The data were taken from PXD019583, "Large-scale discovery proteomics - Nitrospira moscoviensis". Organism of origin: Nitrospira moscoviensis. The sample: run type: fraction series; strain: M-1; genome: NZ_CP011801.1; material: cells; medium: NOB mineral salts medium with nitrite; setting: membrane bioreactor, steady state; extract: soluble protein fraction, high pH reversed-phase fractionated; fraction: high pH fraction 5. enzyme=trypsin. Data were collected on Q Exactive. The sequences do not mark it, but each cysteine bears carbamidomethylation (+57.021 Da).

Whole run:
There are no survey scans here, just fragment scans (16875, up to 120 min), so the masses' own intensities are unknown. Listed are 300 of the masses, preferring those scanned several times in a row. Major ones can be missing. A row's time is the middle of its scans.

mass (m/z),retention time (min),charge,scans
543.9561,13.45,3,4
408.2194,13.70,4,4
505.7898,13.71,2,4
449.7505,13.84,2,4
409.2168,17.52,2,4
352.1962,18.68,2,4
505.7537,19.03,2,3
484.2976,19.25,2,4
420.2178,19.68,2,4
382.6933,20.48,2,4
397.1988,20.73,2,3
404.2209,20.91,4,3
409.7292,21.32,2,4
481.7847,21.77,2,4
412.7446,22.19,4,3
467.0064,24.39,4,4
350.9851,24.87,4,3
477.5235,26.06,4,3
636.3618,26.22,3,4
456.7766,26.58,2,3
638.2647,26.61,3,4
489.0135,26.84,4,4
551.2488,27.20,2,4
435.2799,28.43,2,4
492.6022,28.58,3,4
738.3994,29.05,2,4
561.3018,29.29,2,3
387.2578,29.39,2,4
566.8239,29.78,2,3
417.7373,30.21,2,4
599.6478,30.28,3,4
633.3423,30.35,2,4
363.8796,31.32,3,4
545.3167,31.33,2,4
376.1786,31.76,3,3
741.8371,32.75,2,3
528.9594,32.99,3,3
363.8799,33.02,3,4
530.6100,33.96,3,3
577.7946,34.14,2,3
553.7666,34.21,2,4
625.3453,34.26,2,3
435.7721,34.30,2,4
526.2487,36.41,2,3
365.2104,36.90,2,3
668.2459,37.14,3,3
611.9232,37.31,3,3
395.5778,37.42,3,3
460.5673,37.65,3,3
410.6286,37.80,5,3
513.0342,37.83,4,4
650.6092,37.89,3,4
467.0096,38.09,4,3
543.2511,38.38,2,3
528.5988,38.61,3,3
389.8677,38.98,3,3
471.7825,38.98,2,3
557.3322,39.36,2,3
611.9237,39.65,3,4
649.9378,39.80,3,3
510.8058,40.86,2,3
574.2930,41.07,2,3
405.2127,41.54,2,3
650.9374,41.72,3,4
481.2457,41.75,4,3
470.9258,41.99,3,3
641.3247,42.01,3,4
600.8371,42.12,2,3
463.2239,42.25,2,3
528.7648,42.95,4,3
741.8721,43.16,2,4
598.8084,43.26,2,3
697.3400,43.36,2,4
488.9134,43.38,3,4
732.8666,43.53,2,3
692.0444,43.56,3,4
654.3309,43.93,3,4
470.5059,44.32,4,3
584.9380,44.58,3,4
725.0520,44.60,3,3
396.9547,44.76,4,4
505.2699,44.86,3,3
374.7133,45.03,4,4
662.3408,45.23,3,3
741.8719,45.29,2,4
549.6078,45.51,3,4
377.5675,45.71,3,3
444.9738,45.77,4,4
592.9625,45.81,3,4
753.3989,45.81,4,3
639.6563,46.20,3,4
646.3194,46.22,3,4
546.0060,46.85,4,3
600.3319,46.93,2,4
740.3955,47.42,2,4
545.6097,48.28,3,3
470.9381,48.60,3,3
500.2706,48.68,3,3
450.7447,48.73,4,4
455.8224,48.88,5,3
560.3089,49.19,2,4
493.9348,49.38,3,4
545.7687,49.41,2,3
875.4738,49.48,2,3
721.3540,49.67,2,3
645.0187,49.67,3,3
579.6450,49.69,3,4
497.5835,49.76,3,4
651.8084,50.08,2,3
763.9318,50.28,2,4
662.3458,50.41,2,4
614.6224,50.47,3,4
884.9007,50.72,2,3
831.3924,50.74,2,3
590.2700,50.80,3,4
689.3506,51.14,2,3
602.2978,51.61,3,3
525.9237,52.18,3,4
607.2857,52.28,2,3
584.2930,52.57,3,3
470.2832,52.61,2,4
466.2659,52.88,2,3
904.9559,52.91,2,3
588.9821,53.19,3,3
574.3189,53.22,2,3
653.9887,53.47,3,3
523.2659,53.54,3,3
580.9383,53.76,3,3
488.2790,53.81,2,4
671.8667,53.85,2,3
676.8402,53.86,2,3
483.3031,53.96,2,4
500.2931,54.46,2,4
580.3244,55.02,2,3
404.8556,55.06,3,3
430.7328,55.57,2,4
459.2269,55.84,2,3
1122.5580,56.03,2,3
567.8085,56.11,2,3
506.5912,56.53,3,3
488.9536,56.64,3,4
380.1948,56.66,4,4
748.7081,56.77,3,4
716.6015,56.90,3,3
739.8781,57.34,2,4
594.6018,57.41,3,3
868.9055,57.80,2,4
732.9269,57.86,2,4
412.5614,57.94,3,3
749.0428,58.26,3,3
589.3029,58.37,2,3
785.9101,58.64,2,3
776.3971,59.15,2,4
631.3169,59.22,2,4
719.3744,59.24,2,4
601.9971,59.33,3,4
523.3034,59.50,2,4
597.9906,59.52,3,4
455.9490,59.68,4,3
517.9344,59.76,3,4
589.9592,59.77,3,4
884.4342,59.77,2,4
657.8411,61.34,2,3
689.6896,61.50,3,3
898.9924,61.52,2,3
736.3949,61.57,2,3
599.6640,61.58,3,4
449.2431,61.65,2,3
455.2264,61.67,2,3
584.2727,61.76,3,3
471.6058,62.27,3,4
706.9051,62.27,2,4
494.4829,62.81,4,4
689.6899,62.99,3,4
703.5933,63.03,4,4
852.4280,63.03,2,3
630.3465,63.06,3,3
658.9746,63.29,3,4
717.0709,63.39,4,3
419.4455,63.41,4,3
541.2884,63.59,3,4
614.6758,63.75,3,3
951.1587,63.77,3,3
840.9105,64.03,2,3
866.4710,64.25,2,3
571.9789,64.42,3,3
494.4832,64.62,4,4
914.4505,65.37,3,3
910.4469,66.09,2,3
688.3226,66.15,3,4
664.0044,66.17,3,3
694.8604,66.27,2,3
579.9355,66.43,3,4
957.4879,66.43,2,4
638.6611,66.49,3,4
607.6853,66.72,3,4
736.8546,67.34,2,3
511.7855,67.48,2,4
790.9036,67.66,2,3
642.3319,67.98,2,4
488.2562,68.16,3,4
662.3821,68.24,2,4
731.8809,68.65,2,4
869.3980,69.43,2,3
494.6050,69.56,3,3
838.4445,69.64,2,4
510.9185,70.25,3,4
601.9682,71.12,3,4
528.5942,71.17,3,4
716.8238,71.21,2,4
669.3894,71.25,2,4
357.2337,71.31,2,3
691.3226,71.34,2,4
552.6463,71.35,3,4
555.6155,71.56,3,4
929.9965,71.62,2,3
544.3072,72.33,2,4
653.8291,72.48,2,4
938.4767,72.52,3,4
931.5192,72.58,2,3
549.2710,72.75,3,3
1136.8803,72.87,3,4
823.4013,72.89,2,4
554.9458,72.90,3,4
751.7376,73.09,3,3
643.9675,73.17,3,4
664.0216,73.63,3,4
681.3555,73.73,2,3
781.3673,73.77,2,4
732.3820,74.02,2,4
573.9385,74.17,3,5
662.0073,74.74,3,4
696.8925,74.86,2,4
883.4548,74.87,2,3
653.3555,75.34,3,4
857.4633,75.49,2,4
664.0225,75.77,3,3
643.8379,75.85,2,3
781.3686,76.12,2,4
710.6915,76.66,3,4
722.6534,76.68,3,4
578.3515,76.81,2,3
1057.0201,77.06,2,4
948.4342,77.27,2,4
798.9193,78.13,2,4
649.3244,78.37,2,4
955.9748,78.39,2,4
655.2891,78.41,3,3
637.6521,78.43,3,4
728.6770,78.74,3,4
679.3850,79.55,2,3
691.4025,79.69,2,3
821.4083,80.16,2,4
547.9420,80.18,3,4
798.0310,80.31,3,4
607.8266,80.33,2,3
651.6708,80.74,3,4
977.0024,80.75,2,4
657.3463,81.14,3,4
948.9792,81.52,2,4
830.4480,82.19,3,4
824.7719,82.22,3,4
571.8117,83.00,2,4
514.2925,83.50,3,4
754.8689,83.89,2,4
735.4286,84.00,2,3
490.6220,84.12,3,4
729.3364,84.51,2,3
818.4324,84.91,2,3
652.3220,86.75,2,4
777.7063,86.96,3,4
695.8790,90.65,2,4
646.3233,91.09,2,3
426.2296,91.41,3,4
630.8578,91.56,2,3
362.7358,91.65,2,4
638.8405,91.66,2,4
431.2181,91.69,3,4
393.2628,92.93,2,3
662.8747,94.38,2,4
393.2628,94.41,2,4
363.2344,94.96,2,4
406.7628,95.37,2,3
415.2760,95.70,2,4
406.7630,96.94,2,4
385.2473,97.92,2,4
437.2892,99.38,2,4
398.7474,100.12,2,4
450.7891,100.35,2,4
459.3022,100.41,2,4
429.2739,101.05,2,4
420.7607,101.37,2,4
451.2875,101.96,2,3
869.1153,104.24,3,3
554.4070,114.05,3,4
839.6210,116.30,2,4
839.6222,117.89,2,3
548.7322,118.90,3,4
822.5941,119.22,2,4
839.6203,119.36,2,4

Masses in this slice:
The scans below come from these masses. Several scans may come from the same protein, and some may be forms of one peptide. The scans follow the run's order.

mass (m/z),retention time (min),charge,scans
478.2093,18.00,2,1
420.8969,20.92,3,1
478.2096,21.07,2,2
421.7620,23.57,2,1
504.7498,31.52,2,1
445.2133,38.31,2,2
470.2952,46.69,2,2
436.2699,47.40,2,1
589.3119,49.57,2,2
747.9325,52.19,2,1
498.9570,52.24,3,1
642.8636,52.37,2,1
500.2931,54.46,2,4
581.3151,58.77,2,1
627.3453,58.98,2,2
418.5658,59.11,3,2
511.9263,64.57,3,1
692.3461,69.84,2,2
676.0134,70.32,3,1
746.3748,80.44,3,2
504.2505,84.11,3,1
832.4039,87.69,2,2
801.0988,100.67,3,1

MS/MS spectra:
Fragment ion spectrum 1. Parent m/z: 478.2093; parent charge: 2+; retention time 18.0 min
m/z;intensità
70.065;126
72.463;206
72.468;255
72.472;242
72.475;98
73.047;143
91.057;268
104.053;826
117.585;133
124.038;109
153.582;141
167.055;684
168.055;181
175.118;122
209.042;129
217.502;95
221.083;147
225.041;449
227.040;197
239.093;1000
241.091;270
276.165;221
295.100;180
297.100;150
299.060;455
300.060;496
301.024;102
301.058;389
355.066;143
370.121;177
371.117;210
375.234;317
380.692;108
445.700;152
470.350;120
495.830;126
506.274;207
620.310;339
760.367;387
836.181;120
Leading candidate: MGM(ox)NMVTR
Reliability: 65%
Other possibilities: M(ox)GMNMVTR (prob. 30%)
Positional isomers that this scan does not fully resolve.
Annotated peaks for the leading candidate:
104.05,immonium M
175.12,y1
276.17,y2
375.23,y3
506.27,y4
620.31,y5
760.37,y7-CH4SO

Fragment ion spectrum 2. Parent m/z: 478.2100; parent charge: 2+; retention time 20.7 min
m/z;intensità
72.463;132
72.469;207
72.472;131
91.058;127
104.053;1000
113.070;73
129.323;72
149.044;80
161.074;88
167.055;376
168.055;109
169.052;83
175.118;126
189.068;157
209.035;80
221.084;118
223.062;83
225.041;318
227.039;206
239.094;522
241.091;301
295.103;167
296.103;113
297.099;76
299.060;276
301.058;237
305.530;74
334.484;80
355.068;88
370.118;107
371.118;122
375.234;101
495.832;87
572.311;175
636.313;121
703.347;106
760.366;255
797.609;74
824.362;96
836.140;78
Leading candidate: MGMNM(ox)VTR
Reliability: 98%
Annotated peaks:
104.05,immonium M
161.07,a2
175.12,y1
189.07,b2
375.23,y3
572.31,y5-CH4SO
636.31,y5
703.35,y6-CH4SO
824.36,y7

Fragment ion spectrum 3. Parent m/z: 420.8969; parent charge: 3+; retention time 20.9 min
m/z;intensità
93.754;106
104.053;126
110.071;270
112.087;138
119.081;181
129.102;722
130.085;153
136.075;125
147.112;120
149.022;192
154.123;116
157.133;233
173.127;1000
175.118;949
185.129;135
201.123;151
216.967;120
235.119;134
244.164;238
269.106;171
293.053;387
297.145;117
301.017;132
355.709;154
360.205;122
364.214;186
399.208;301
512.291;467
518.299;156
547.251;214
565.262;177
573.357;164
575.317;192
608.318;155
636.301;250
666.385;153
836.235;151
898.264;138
Leading candidate: RSGYTAIISHR
Reliability: 99%
Annotated peaks:
110.07,immonium H
112.09,immonium R-NH3
136.08,immonium Y
175.12,y1
399.21,y3
512.29,y4
565.26,b5
636.30,b6

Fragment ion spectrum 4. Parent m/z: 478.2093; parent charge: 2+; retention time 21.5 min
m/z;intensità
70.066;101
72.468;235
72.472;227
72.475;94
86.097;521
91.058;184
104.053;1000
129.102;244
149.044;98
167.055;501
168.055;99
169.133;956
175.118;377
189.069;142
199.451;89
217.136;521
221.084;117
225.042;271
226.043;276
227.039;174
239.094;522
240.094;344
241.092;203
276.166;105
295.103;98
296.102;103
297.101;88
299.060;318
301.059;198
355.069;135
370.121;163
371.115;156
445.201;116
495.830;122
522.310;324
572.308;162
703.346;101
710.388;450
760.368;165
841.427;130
Leading candidate: MGM(ox)NMVTR
Reliability: 45%
Other possibilities: MGMNM(ox)VTR (prob. 40%)
Positional isomers that this scan does not fully resolve.
Annotated peaks for the leading candidate:
104.05,immonium M
175.12,y1
189.07,b2
276.17,y2

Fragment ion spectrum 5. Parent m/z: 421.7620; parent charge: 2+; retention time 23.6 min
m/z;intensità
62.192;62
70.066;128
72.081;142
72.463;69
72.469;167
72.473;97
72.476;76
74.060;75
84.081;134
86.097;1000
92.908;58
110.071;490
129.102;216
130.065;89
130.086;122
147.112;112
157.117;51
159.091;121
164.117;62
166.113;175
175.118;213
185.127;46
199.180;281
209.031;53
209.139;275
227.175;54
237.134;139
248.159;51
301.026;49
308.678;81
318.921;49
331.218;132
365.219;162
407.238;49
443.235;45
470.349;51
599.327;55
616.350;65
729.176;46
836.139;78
Leading candidate: ILGIDRR
Reliability: 45%
Annotated peaks:
86.10,immonium L/I
175.12,y1
199.18,a2
227.18,b2
308.68,y5²⁺
331.22,y2
365.22,y6²⁺
599.33,y5-NH3
616.35,y5

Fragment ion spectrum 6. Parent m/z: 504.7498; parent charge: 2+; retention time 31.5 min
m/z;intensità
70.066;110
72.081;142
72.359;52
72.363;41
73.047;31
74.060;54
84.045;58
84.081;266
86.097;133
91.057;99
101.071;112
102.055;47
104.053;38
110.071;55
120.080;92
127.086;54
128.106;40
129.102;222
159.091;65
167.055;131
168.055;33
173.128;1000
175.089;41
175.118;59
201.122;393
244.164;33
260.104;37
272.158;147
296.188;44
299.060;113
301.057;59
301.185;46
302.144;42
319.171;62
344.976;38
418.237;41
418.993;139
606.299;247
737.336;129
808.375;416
Leading candidate: TVAMGMVGSR
Reliability: 99%
Annotated peaks:
72.08,immonium V
74.06,a1
104.05,immonium M
173.13,a2
175.12,y1
201.12,b2
244.16,a3
260.10,int(AMG)
272.16,b3
302.14,y3-NH3
319.17,y3
418.24,y4
606.30,y6
737.34,y7
808.38,y8

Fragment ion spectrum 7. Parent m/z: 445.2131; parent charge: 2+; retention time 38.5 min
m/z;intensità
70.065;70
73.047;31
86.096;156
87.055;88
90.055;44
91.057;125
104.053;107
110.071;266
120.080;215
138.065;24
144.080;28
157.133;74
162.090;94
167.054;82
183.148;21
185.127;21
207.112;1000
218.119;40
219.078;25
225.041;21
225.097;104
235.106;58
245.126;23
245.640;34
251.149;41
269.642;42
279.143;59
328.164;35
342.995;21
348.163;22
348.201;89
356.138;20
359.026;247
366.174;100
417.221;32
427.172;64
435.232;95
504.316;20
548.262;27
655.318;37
Leading candidate: SFPIHSMA
Reliability: 65%
Annotated peaks:
70.07,immonium P
86.10,immonium L/I
90.06,y1
104.05,immonium M
110.07,immonium H
120.08,immonium F
207.11,a2
219.08,int(SM)
225.10,int(HS)
235.11,b2
245.13,int(FP)
251.15,int(IH)
328.16,y6²⁺
348.20,int(PIH)
356.14,int(HSM)
427.17,y4-H2O
435.23,int(PIHS)
655.32,y6

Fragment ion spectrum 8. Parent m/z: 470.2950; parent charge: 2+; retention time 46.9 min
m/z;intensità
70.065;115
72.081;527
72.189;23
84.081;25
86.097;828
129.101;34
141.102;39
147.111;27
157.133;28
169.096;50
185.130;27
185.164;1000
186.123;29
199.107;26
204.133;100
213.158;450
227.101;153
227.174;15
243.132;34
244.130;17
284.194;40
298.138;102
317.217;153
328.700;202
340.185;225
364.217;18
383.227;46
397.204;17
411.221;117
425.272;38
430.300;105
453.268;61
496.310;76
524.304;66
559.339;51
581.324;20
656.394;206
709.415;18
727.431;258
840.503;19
Leading candidate: VIAPELLGK
Reliability: 99%
Annotated peaks:
70.07,immonium P
72.08,immonium V
84.08,immonium K-NH3
86.10,immonium L/I
129.10,y1-H2O
141.10,int(AP-CO)
147.11,y1
169.10,int(AP)
185.16,a2
186.12,y2-H2O
199.11,int(PE-CO)
204.13,y2
213.16,b2
227.10,int(PE)
227.17,int(LL)
243.13,int(EL)
284.19,b3
298.14,int(APE)
317.22,y3
328.70,y6²⁺
340.19,int(PEL)
364.22,y7²⁺
411.22,int(IAPE)
430.30,y4
453.27,int(PELL)
559.34,y5
656.39,y6
709.42,y7-H2O
727.43,y7

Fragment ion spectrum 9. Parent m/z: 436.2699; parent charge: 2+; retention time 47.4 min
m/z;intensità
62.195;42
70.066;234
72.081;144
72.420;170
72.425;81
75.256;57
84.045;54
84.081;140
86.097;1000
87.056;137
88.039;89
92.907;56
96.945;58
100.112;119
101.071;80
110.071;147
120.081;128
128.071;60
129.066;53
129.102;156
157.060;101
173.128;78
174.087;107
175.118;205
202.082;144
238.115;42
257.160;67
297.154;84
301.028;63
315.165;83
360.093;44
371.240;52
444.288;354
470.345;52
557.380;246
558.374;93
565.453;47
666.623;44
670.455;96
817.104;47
Leading candidate: NSLIGLVR
Reliability: 65%
Annotated peaks:
72.08,immonium V
86.10,immonium L/I
87.06,a1
174.09,a2
175.12,y1
202.08,b2
257.16,y2-NH3
297.15,b3-H2O
315.17,b3
444.29,y4
557.38,y5
670.46,y6

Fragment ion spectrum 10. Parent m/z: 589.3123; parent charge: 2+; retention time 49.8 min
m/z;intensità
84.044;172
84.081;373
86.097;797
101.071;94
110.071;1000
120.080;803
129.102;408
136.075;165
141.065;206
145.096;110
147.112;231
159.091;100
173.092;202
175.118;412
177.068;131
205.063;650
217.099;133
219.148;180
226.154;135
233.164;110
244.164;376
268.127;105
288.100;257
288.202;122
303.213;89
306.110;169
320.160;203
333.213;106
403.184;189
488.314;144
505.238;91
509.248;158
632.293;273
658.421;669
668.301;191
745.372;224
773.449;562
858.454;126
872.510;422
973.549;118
Leading candidate: M(ox)GTVDGLTVLR
Reliability: 99%
Annotated peaks:
86.10,immonium L/I
141.07,b2-CH4SO
175.12,y1
177.07,a2
205.06,b2
288.10,b3-H2O
288.20,y2
306.11,b3
488.31,y4
658.42,y6
773.45,y7
872.51,y8
973.55,y9

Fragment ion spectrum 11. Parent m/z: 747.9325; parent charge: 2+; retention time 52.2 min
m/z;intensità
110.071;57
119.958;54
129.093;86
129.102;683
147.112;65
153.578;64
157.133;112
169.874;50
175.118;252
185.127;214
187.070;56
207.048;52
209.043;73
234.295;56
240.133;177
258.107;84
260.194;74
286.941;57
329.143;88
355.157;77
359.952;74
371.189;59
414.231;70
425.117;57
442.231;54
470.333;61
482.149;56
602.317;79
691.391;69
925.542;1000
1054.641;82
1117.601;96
Leading candidate: LAAGEKPLLQALDR
Reliability: 90%
Annotated peaks:
157.13,a2
175.12,y1
185.13,b2
187.07,int(GE)
258.11,int(AGE)
329.14,int(AAGE)
414.23,a5
442.23,b5
602.32,y5
691.39,y13²⁺
925.54,y8

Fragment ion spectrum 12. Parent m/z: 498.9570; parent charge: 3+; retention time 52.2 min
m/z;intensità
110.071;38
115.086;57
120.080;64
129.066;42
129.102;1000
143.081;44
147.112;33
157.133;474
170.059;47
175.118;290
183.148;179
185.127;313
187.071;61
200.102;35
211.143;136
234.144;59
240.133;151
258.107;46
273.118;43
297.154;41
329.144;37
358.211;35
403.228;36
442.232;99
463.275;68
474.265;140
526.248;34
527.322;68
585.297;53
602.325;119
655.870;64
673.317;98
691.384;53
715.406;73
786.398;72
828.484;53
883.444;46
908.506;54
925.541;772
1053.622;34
The same neutral mass as scan 11, at another charge and at about the same time. Recurring here: that scan's b2, b5, y1, y5, y8 and y13²⁺.
Leading candidate: LAAGEKPLLQALDR
Reliability: 99%
Annotated peaks:
115.09,int(AA-CO)
129.07,int(AG)
143.08,int(AA)
157.13,a2
175.12,y1
183.15,int(PL-CO)
185.13,b2
187.07,int(GE)
200.10,int(QA)
211.14,int(PL)
258.11,int(AGE)
273.12,y2-NH3
329.14,int(AAGE)
358.21,y6²⁺
403.23,y3
442.23,b5
463.28,y8²⁺
474.27,y4
527.32,y9²⁺
585.30,y5-NH3
602.33,y5
655.87,y12²⁺
691.38,y13²⁺
715.41,y6
828.48,y7
908.51,y8-NH3
925.54,y8

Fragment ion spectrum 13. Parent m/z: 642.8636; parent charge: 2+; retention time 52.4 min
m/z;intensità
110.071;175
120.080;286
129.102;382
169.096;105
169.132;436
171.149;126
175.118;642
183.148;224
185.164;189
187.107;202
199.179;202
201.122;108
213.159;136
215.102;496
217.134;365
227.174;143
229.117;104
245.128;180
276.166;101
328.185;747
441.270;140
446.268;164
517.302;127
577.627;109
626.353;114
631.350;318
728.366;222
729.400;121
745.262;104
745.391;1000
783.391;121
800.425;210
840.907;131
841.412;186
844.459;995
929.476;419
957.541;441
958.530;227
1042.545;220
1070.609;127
Leading candidate: VDILVNNAGITR
Reliability: 99%
Annotated peaks:
175.12,y1
185.16,int(LV-CO)
187.11,a2
199.18,int(IL-CO)
201.12,int(DI-CO)
213.16,int(LV)
215.10,b2
227.17,int(IL)
229.12,int(DI)
276.17,y2
328.19,b3
441.27,b4
446.27,y4
517.30,y5
631.35,y6
728.37,y7-NH3
745.39,y7
844.46,y8
957.54,y9

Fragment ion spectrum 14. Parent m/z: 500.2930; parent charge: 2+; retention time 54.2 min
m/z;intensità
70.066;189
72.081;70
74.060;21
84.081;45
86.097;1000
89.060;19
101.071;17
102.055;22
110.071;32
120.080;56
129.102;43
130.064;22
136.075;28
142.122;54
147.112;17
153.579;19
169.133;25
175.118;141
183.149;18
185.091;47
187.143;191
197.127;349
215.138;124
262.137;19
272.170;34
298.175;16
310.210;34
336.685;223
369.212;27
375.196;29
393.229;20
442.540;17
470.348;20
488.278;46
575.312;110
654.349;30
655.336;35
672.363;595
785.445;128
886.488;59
Leading candidate: ITLPSLAER
Reliability: 99%
Annotated peaks:
70.07,immonium P
74.06,immonium T
86.10,immonium L/I
102.06,immonium E
175.12,y1
185.09,int(PS)
187.14,a2
197.13,b2-H2O
215.14,b2
298.18,int(LPS)
310.21,b3-H2O
336.69,y6²⁺
369.21,int(PSLA)
375.20,y3
393.23,y7²⁺
488.28,y4
575.31,y5
654.35,y6-H2O
655.34,y6-NH3
672.36,y6
785.45,y7
886.49,y8

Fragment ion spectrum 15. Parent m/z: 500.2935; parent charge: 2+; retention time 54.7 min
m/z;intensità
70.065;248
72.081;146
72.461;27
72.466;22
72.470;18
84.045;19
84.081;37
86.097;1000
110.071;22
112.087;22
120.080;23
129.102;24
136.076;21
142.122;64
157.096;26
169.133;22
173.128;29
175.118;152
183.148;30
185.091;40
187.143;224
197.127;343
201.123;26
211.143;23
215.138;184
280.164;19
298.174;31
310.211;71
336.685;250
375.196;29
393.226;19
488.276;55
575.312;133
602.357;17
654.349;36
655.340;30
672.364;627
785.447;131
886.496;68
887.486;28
The same precursor as scan 14 and at about the same time. The peaks in common include scan 14's y3, y4, y5, y6, y6²⁺, y7, y7²⁺ and y8.
Leading candidate: ITLPSLAER
Reliability: 99%
Annotated peaks:
70.07,immonium P
84.05,immonium E-H2O
86.10,immonium L/I
112.09,immonium R-NH3
157.10,int(PS-CO)
173.13,int(SL-CO)
175.12,y1
183.15,int(LP-CO)
185.09,int(PS)
187.14,a2
197.13,b2-H2O
201.12,int(SL)
211.14,int(LP)
215.14,b2
280.16,int(LPS-H2O)
298.17,int(LPS)
310.21,b3-H2O
336.69,y6²⁺
375.20,y3
393.23,y7²⁺
488.28,y4
575.31,y5
654.35,y6-H2O
655.34,y6-NH3
672.36,y6
785.45,y7
886.50,y8

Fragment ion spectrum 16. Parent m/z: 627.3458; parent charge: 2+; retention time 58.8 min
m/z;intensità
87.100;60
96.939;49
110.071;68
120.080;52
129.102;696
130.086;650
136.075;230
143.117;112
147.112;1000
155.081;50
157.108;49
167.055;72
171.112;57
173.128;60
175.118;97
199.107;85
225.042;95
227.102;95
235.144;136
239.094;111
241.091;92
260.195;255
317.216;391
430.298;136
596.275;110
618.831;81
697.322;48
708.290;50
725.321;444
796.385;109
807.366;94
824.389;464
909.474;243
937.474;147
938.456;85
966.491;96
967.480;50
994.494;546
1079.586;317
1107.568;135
Leading candidate: RFYEEVLGLK
Reliability: 99%
Annotated peaks:
120.08,immonium F
129.10,y1-H2O
130.09,y1-NH3
136.08,immonium Y
143.12,int(LG-CO)
147.11,y1
171.11,int(LG)
260.20,y2
317.22,y3
430.30,y4
596.28,b4
618.83,precursor-NH3²⁺
697.32,a5
708.29,b5-NH3
725.32,b5
807.37,b6-NH3
824.39,b6
909.47,a7
937.47,b7
994.49,b8
1079.59,a9
1107.57,b9

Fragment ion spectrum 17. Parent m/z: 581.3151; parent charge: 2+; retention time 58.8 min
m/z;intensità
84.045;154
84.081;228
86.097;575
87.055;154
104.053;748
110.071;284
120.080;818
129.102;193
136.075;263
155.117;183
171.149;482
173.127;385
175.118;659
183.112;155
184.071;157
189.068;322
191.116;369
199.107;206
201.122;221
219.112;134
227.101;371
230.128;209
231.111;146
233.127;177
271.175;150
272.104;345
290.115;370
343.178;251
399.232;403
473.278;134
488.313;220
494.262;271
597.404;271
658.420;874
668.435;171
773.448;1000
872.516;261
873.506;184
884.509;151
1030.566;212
Against scan 10, this peptide measures about 15.99 Da lighter. Shared peaks include that scan's y1, y4, y6, y7 and y8. Moved by the same mass: that scan's b2 to 189.07, b3 to 290.12.
Leading candidate: MGTVDGLTVLR
Reliability: 99%
Annotated peaks:
86.10,immonium L/I
104.05,immonium M
173.13,int(TV-CO)
175.12,y1
183.11,int(TV-H2O)
189.07,b2
201.12,int(TV)
271.18,y2-NH3
272.10,b3-H2O
290.12,b3
488.31,y4
658.42,y6
773.45,y7
872.52,y8

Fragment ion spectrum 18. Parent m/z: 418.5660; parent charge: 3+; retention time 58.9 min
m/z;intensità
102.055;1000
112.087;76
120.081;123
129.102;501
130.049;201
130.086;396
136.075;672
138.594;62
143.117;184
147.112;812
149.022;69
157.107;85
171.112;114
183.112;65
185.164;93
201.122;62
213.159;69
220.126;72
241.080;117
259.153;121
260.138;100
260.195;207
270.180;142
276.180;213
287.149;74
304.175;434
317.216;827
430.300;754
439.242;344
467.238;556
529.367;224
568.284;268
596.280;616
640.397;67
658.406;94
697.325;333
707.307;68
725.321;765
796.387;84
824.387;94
Same neutral mass as scan 16, at another charge and at about the same time. The peaks in common include scan 16's b4, b5, b6, y1, y2, y3 and y4.
Leading candidate: RFYEEVLGLK
Reliability: 99%
Annotated peaks:
102.06,immonium E
112.09,immonium R-NH3
120.08,immonium F
129.10,y1-H2O
130.09,y1-NH3
136.08,immonium Y
143.12,int(LG-CO)
147.11,y1
171.11,int(LG)
185.16,int(VL-CO)
213.16,int(VL)
260.20,y2
270.18,int(VLG)
276.18,a2
287.15,b2-NH3
304.18,b2
317.22,y3
430.30,y4
439.24,a3
467.24,b3
529.37,y5
568.28,a4
596.28,b4
640.40,y6-H2O
658.41,y6
697.33,a5
707.31,b5-H2O
725.32,b5
824.39,b6

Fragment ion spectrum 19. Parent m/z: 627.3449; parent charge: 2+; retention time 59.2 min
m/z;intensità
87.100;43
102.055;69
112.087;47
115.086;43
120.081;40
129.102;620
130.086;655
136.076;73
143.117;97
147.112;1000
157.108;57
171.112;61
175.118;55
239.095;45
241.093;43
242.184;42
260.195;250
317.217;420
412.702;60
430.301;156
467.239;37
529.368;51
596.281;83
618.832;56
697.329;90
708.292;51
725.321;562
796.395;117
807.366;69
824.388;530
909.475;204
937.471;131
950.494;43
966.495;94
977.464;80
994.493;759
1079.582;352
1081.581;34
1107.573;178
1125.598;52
The same neutral mass as scan 18, at another charge and at about the same time. Shared peaks include that scan's b4, b5, b6, y1, y2, y3, y4 and y5.
Leading candidate: RFYEEVLGLK
Reliability: 99%
Annotated peaks:
102.06,immonium E
112.09,immonium R-NH3
120.08,immonium F
129.10,y1-H2O
130.09,y1-NH3
136.08,immonium Y
143.12,int(LG-CO)
147.11,y1
171.11,int(LG)
242.18,y2-H2O
260.20,y2
317.22,y3
412.70,b6²⁺
430.30,y4
467.24,b3
529.37,y5
596.28,b4
618.83,precursor-NH3²⁺
697.33,a5
708.29,b5-NH3
725.32,b5
796.40,a6
807.37,b6-NH3
824.39,b6
909.48,a7
937.47,b7
966.50,a8
977.46,b8-NH3
994.49,b8
1079.58,y9-H2O
1107.57,b9

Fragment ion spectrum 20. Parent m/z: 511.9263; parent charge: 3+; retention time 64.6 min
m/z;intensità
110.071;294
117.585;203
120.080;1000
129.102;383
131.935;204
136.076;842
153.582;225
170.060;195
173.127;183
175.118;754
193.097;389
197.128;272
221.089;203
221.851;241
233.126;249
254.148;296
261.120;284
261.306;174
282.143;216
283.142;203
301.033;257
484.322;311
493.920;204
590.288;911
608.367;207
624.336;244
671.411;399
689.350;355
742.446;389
Leading candidate: unknown

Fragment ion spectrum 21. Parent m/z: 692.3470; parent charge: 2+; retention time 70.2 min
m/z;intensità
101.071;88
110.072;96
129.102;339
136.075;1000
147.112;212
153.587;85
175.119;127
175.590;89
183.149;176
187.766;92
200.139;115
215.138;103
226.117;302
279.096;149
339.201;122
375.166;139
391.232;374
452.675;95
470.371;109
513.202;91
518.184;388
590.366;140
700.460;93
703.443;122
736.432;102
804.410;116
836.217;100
Leading candidate: (pyro)-QGAYDYLAKPFK
Reliability: 90%
Annotated peaks:
101.07,immonium Q
129.10,y1-H2O
136.08,immonium Y
147.11,y1
200.14,int(AK)
279.10,int(YD)
391.23,y3
518.18,b5
590.37,y5
703.44,y6

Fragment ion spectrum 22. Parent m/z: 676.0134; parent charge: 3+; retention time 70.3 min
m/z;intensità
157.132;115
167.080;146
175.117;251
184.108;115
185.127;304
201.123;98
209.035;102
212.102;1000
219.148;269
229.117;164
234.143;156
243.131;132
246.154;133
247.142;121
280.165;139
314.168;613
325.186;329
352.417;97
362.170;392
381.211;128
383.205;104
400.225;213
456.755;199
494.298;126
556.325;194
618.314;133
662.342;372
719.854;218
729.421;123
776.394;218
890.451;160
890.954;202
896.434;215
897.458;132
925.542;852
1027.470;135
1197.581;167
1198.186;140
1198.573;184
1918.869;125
Leading candidate: VFDILDAQPDIQDRPGAR
Reliability: 99%
Annotated peaks:
175.12,y1
219.15,a2
246.15,y2
247.14,b2
362.17,b3
383.21,y4-NH3
400.23,y4
456.76,y8²⁺
556.33,y5
618.31,y11-NH3²⁺
662.34,y12²⁺
719.85,y13²⁺
776.39,y14²⁺
890.45,y16²⁺
890.95,b16²⁺

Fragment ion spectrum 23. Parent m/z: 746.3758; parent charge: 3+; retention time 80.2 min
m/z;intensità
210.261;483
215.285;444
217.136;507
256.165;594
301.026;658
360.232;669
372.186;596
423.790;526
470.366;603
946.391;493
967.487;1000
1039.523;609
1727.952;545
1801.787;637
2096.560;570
Leading candidate: AGKDIALALDCAASELYDKGR
Reliability: 60%
Annotated peaks:
256.17,int(ALA)
360.23,y3
372.19,b4
967.49,y8

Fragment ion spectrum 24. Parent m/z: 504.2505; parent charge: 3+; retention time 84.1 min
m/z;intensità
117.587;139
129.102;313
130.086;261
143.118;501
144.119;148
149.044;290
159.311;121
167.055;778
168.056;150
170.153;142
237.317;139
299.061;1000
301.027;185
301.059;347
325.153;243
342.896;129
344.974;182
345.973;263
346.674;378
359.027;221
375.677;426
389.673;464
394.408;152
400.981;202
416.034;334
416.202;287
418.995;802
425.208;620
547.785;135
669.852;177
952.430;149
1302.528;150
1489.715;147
Leading candidate: unknown

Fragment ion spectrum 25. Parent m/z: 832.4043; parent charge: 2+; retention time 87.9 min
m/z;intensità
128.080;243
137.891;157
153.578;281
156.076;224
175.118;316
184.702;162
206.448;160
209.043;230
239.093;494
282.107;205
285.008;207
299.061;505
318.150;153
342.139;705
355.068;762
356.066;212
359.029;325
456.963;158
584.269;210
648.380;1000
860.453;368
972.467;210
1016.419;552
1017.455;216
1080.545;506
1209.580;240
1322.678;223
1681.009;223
Leading candidate: no confident match

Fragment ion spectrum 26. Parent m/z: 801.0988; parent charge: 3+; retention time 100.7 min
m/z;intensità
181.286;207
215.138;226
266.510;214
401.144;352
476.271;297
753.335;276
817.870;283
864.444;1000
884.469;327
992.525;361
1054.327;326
Leading candidate: LDEVKDALLEIGIQGMTVTEVK
Reliability: 60%
Annotated peaks:
476.27,y4
864.44,y8
884.47,b8
992.53,y9

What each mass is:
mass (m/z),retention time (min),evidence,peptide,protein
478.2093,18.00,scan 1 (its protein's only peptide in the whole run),MGM(ox)NMVTR (site uncertain),gnd (rests on one peptide)
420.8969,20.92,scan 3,RSGYTAIISHR,eno
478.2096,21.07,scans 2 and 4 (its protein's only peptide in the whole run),MGMNM(ox)VTR,gnd (rests on one peptide)
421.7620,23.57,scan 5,ILGIDRR (only a guess),"atoC, if the peptide is right"
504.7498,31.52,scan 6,TVAMGMVGSR,hisZ
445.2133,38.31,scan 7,SFPIHSMA (uncertain),"Putative nitrate ABC transporter, nitrate binding protein NrtA (A0A0K2GA00), if the peptide is right"
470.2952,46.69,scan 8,VIAPELLGK,eno
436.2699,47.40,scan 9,NSLIGLVR (uncertain),-
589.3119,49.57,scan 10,M(ox)GTVDGLTVLR,atoC
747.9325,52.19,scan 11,LAAGEKPLLQALDR,hisZ
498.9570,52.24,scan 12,LAAGEKPLLQALDR,hisZ
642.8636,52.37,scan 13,VDILVNNAGITR,fabG
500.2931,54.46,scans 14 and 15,ITLPSLAER,atoC
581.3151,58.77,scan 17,MGTVDGLTVLR,atoC
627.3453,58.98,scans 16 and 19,RFYEEVLGLK,Putative Lactoylglutathione lyase (A0A0K2G7P0)
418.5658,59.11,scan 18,RFYEEVLGLK,Putative Lactoylglutathione lyase (A0A0K2G7P0)
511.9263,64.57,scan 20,unassigned,-
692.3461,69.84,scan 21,(pyro)-QGAYDYLAKPFK,atoC
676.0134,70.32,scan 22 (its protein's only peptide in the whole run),VFDILDAQPDIQDRPGAR,msbA (rests on one peptide)
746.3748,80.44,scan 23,AGKDIALALDCAASELYDKGR (uncertain),"eno, if the peptide is right"
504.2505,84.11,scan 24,unassigned,-
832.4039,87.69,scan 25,unassigned,-
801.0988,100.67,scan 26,LDEVKDALLEIGIQGMTVTEVK (uncertain),"glnB, if the peptide is right"

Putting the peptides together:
- Scans 3 and 8: 2 peptides of Enolase (eno, A0A0K2GFS9). These scans cover residues 74-82 and 357-367 of its 428 residues. Scan 23 may belong here too.
- Scans 6, 11 and 12: 2 peptides of ATP phosphoribosyltransferase regulatory subunit (hisZ, A0A0K2GGU9). These scans cover residues 83-92 and 227-240 of its 344 residues.
- Scans 10, 14, 15, 17 and 21: 3 peptides of Acetoacetate metabolism regulatory protein AtoC (atoC, A0A0K2G9H9). These scans cover residues 57-67, 96-107 and 310-318 of its 467 residues. Scan 5 may belong here too.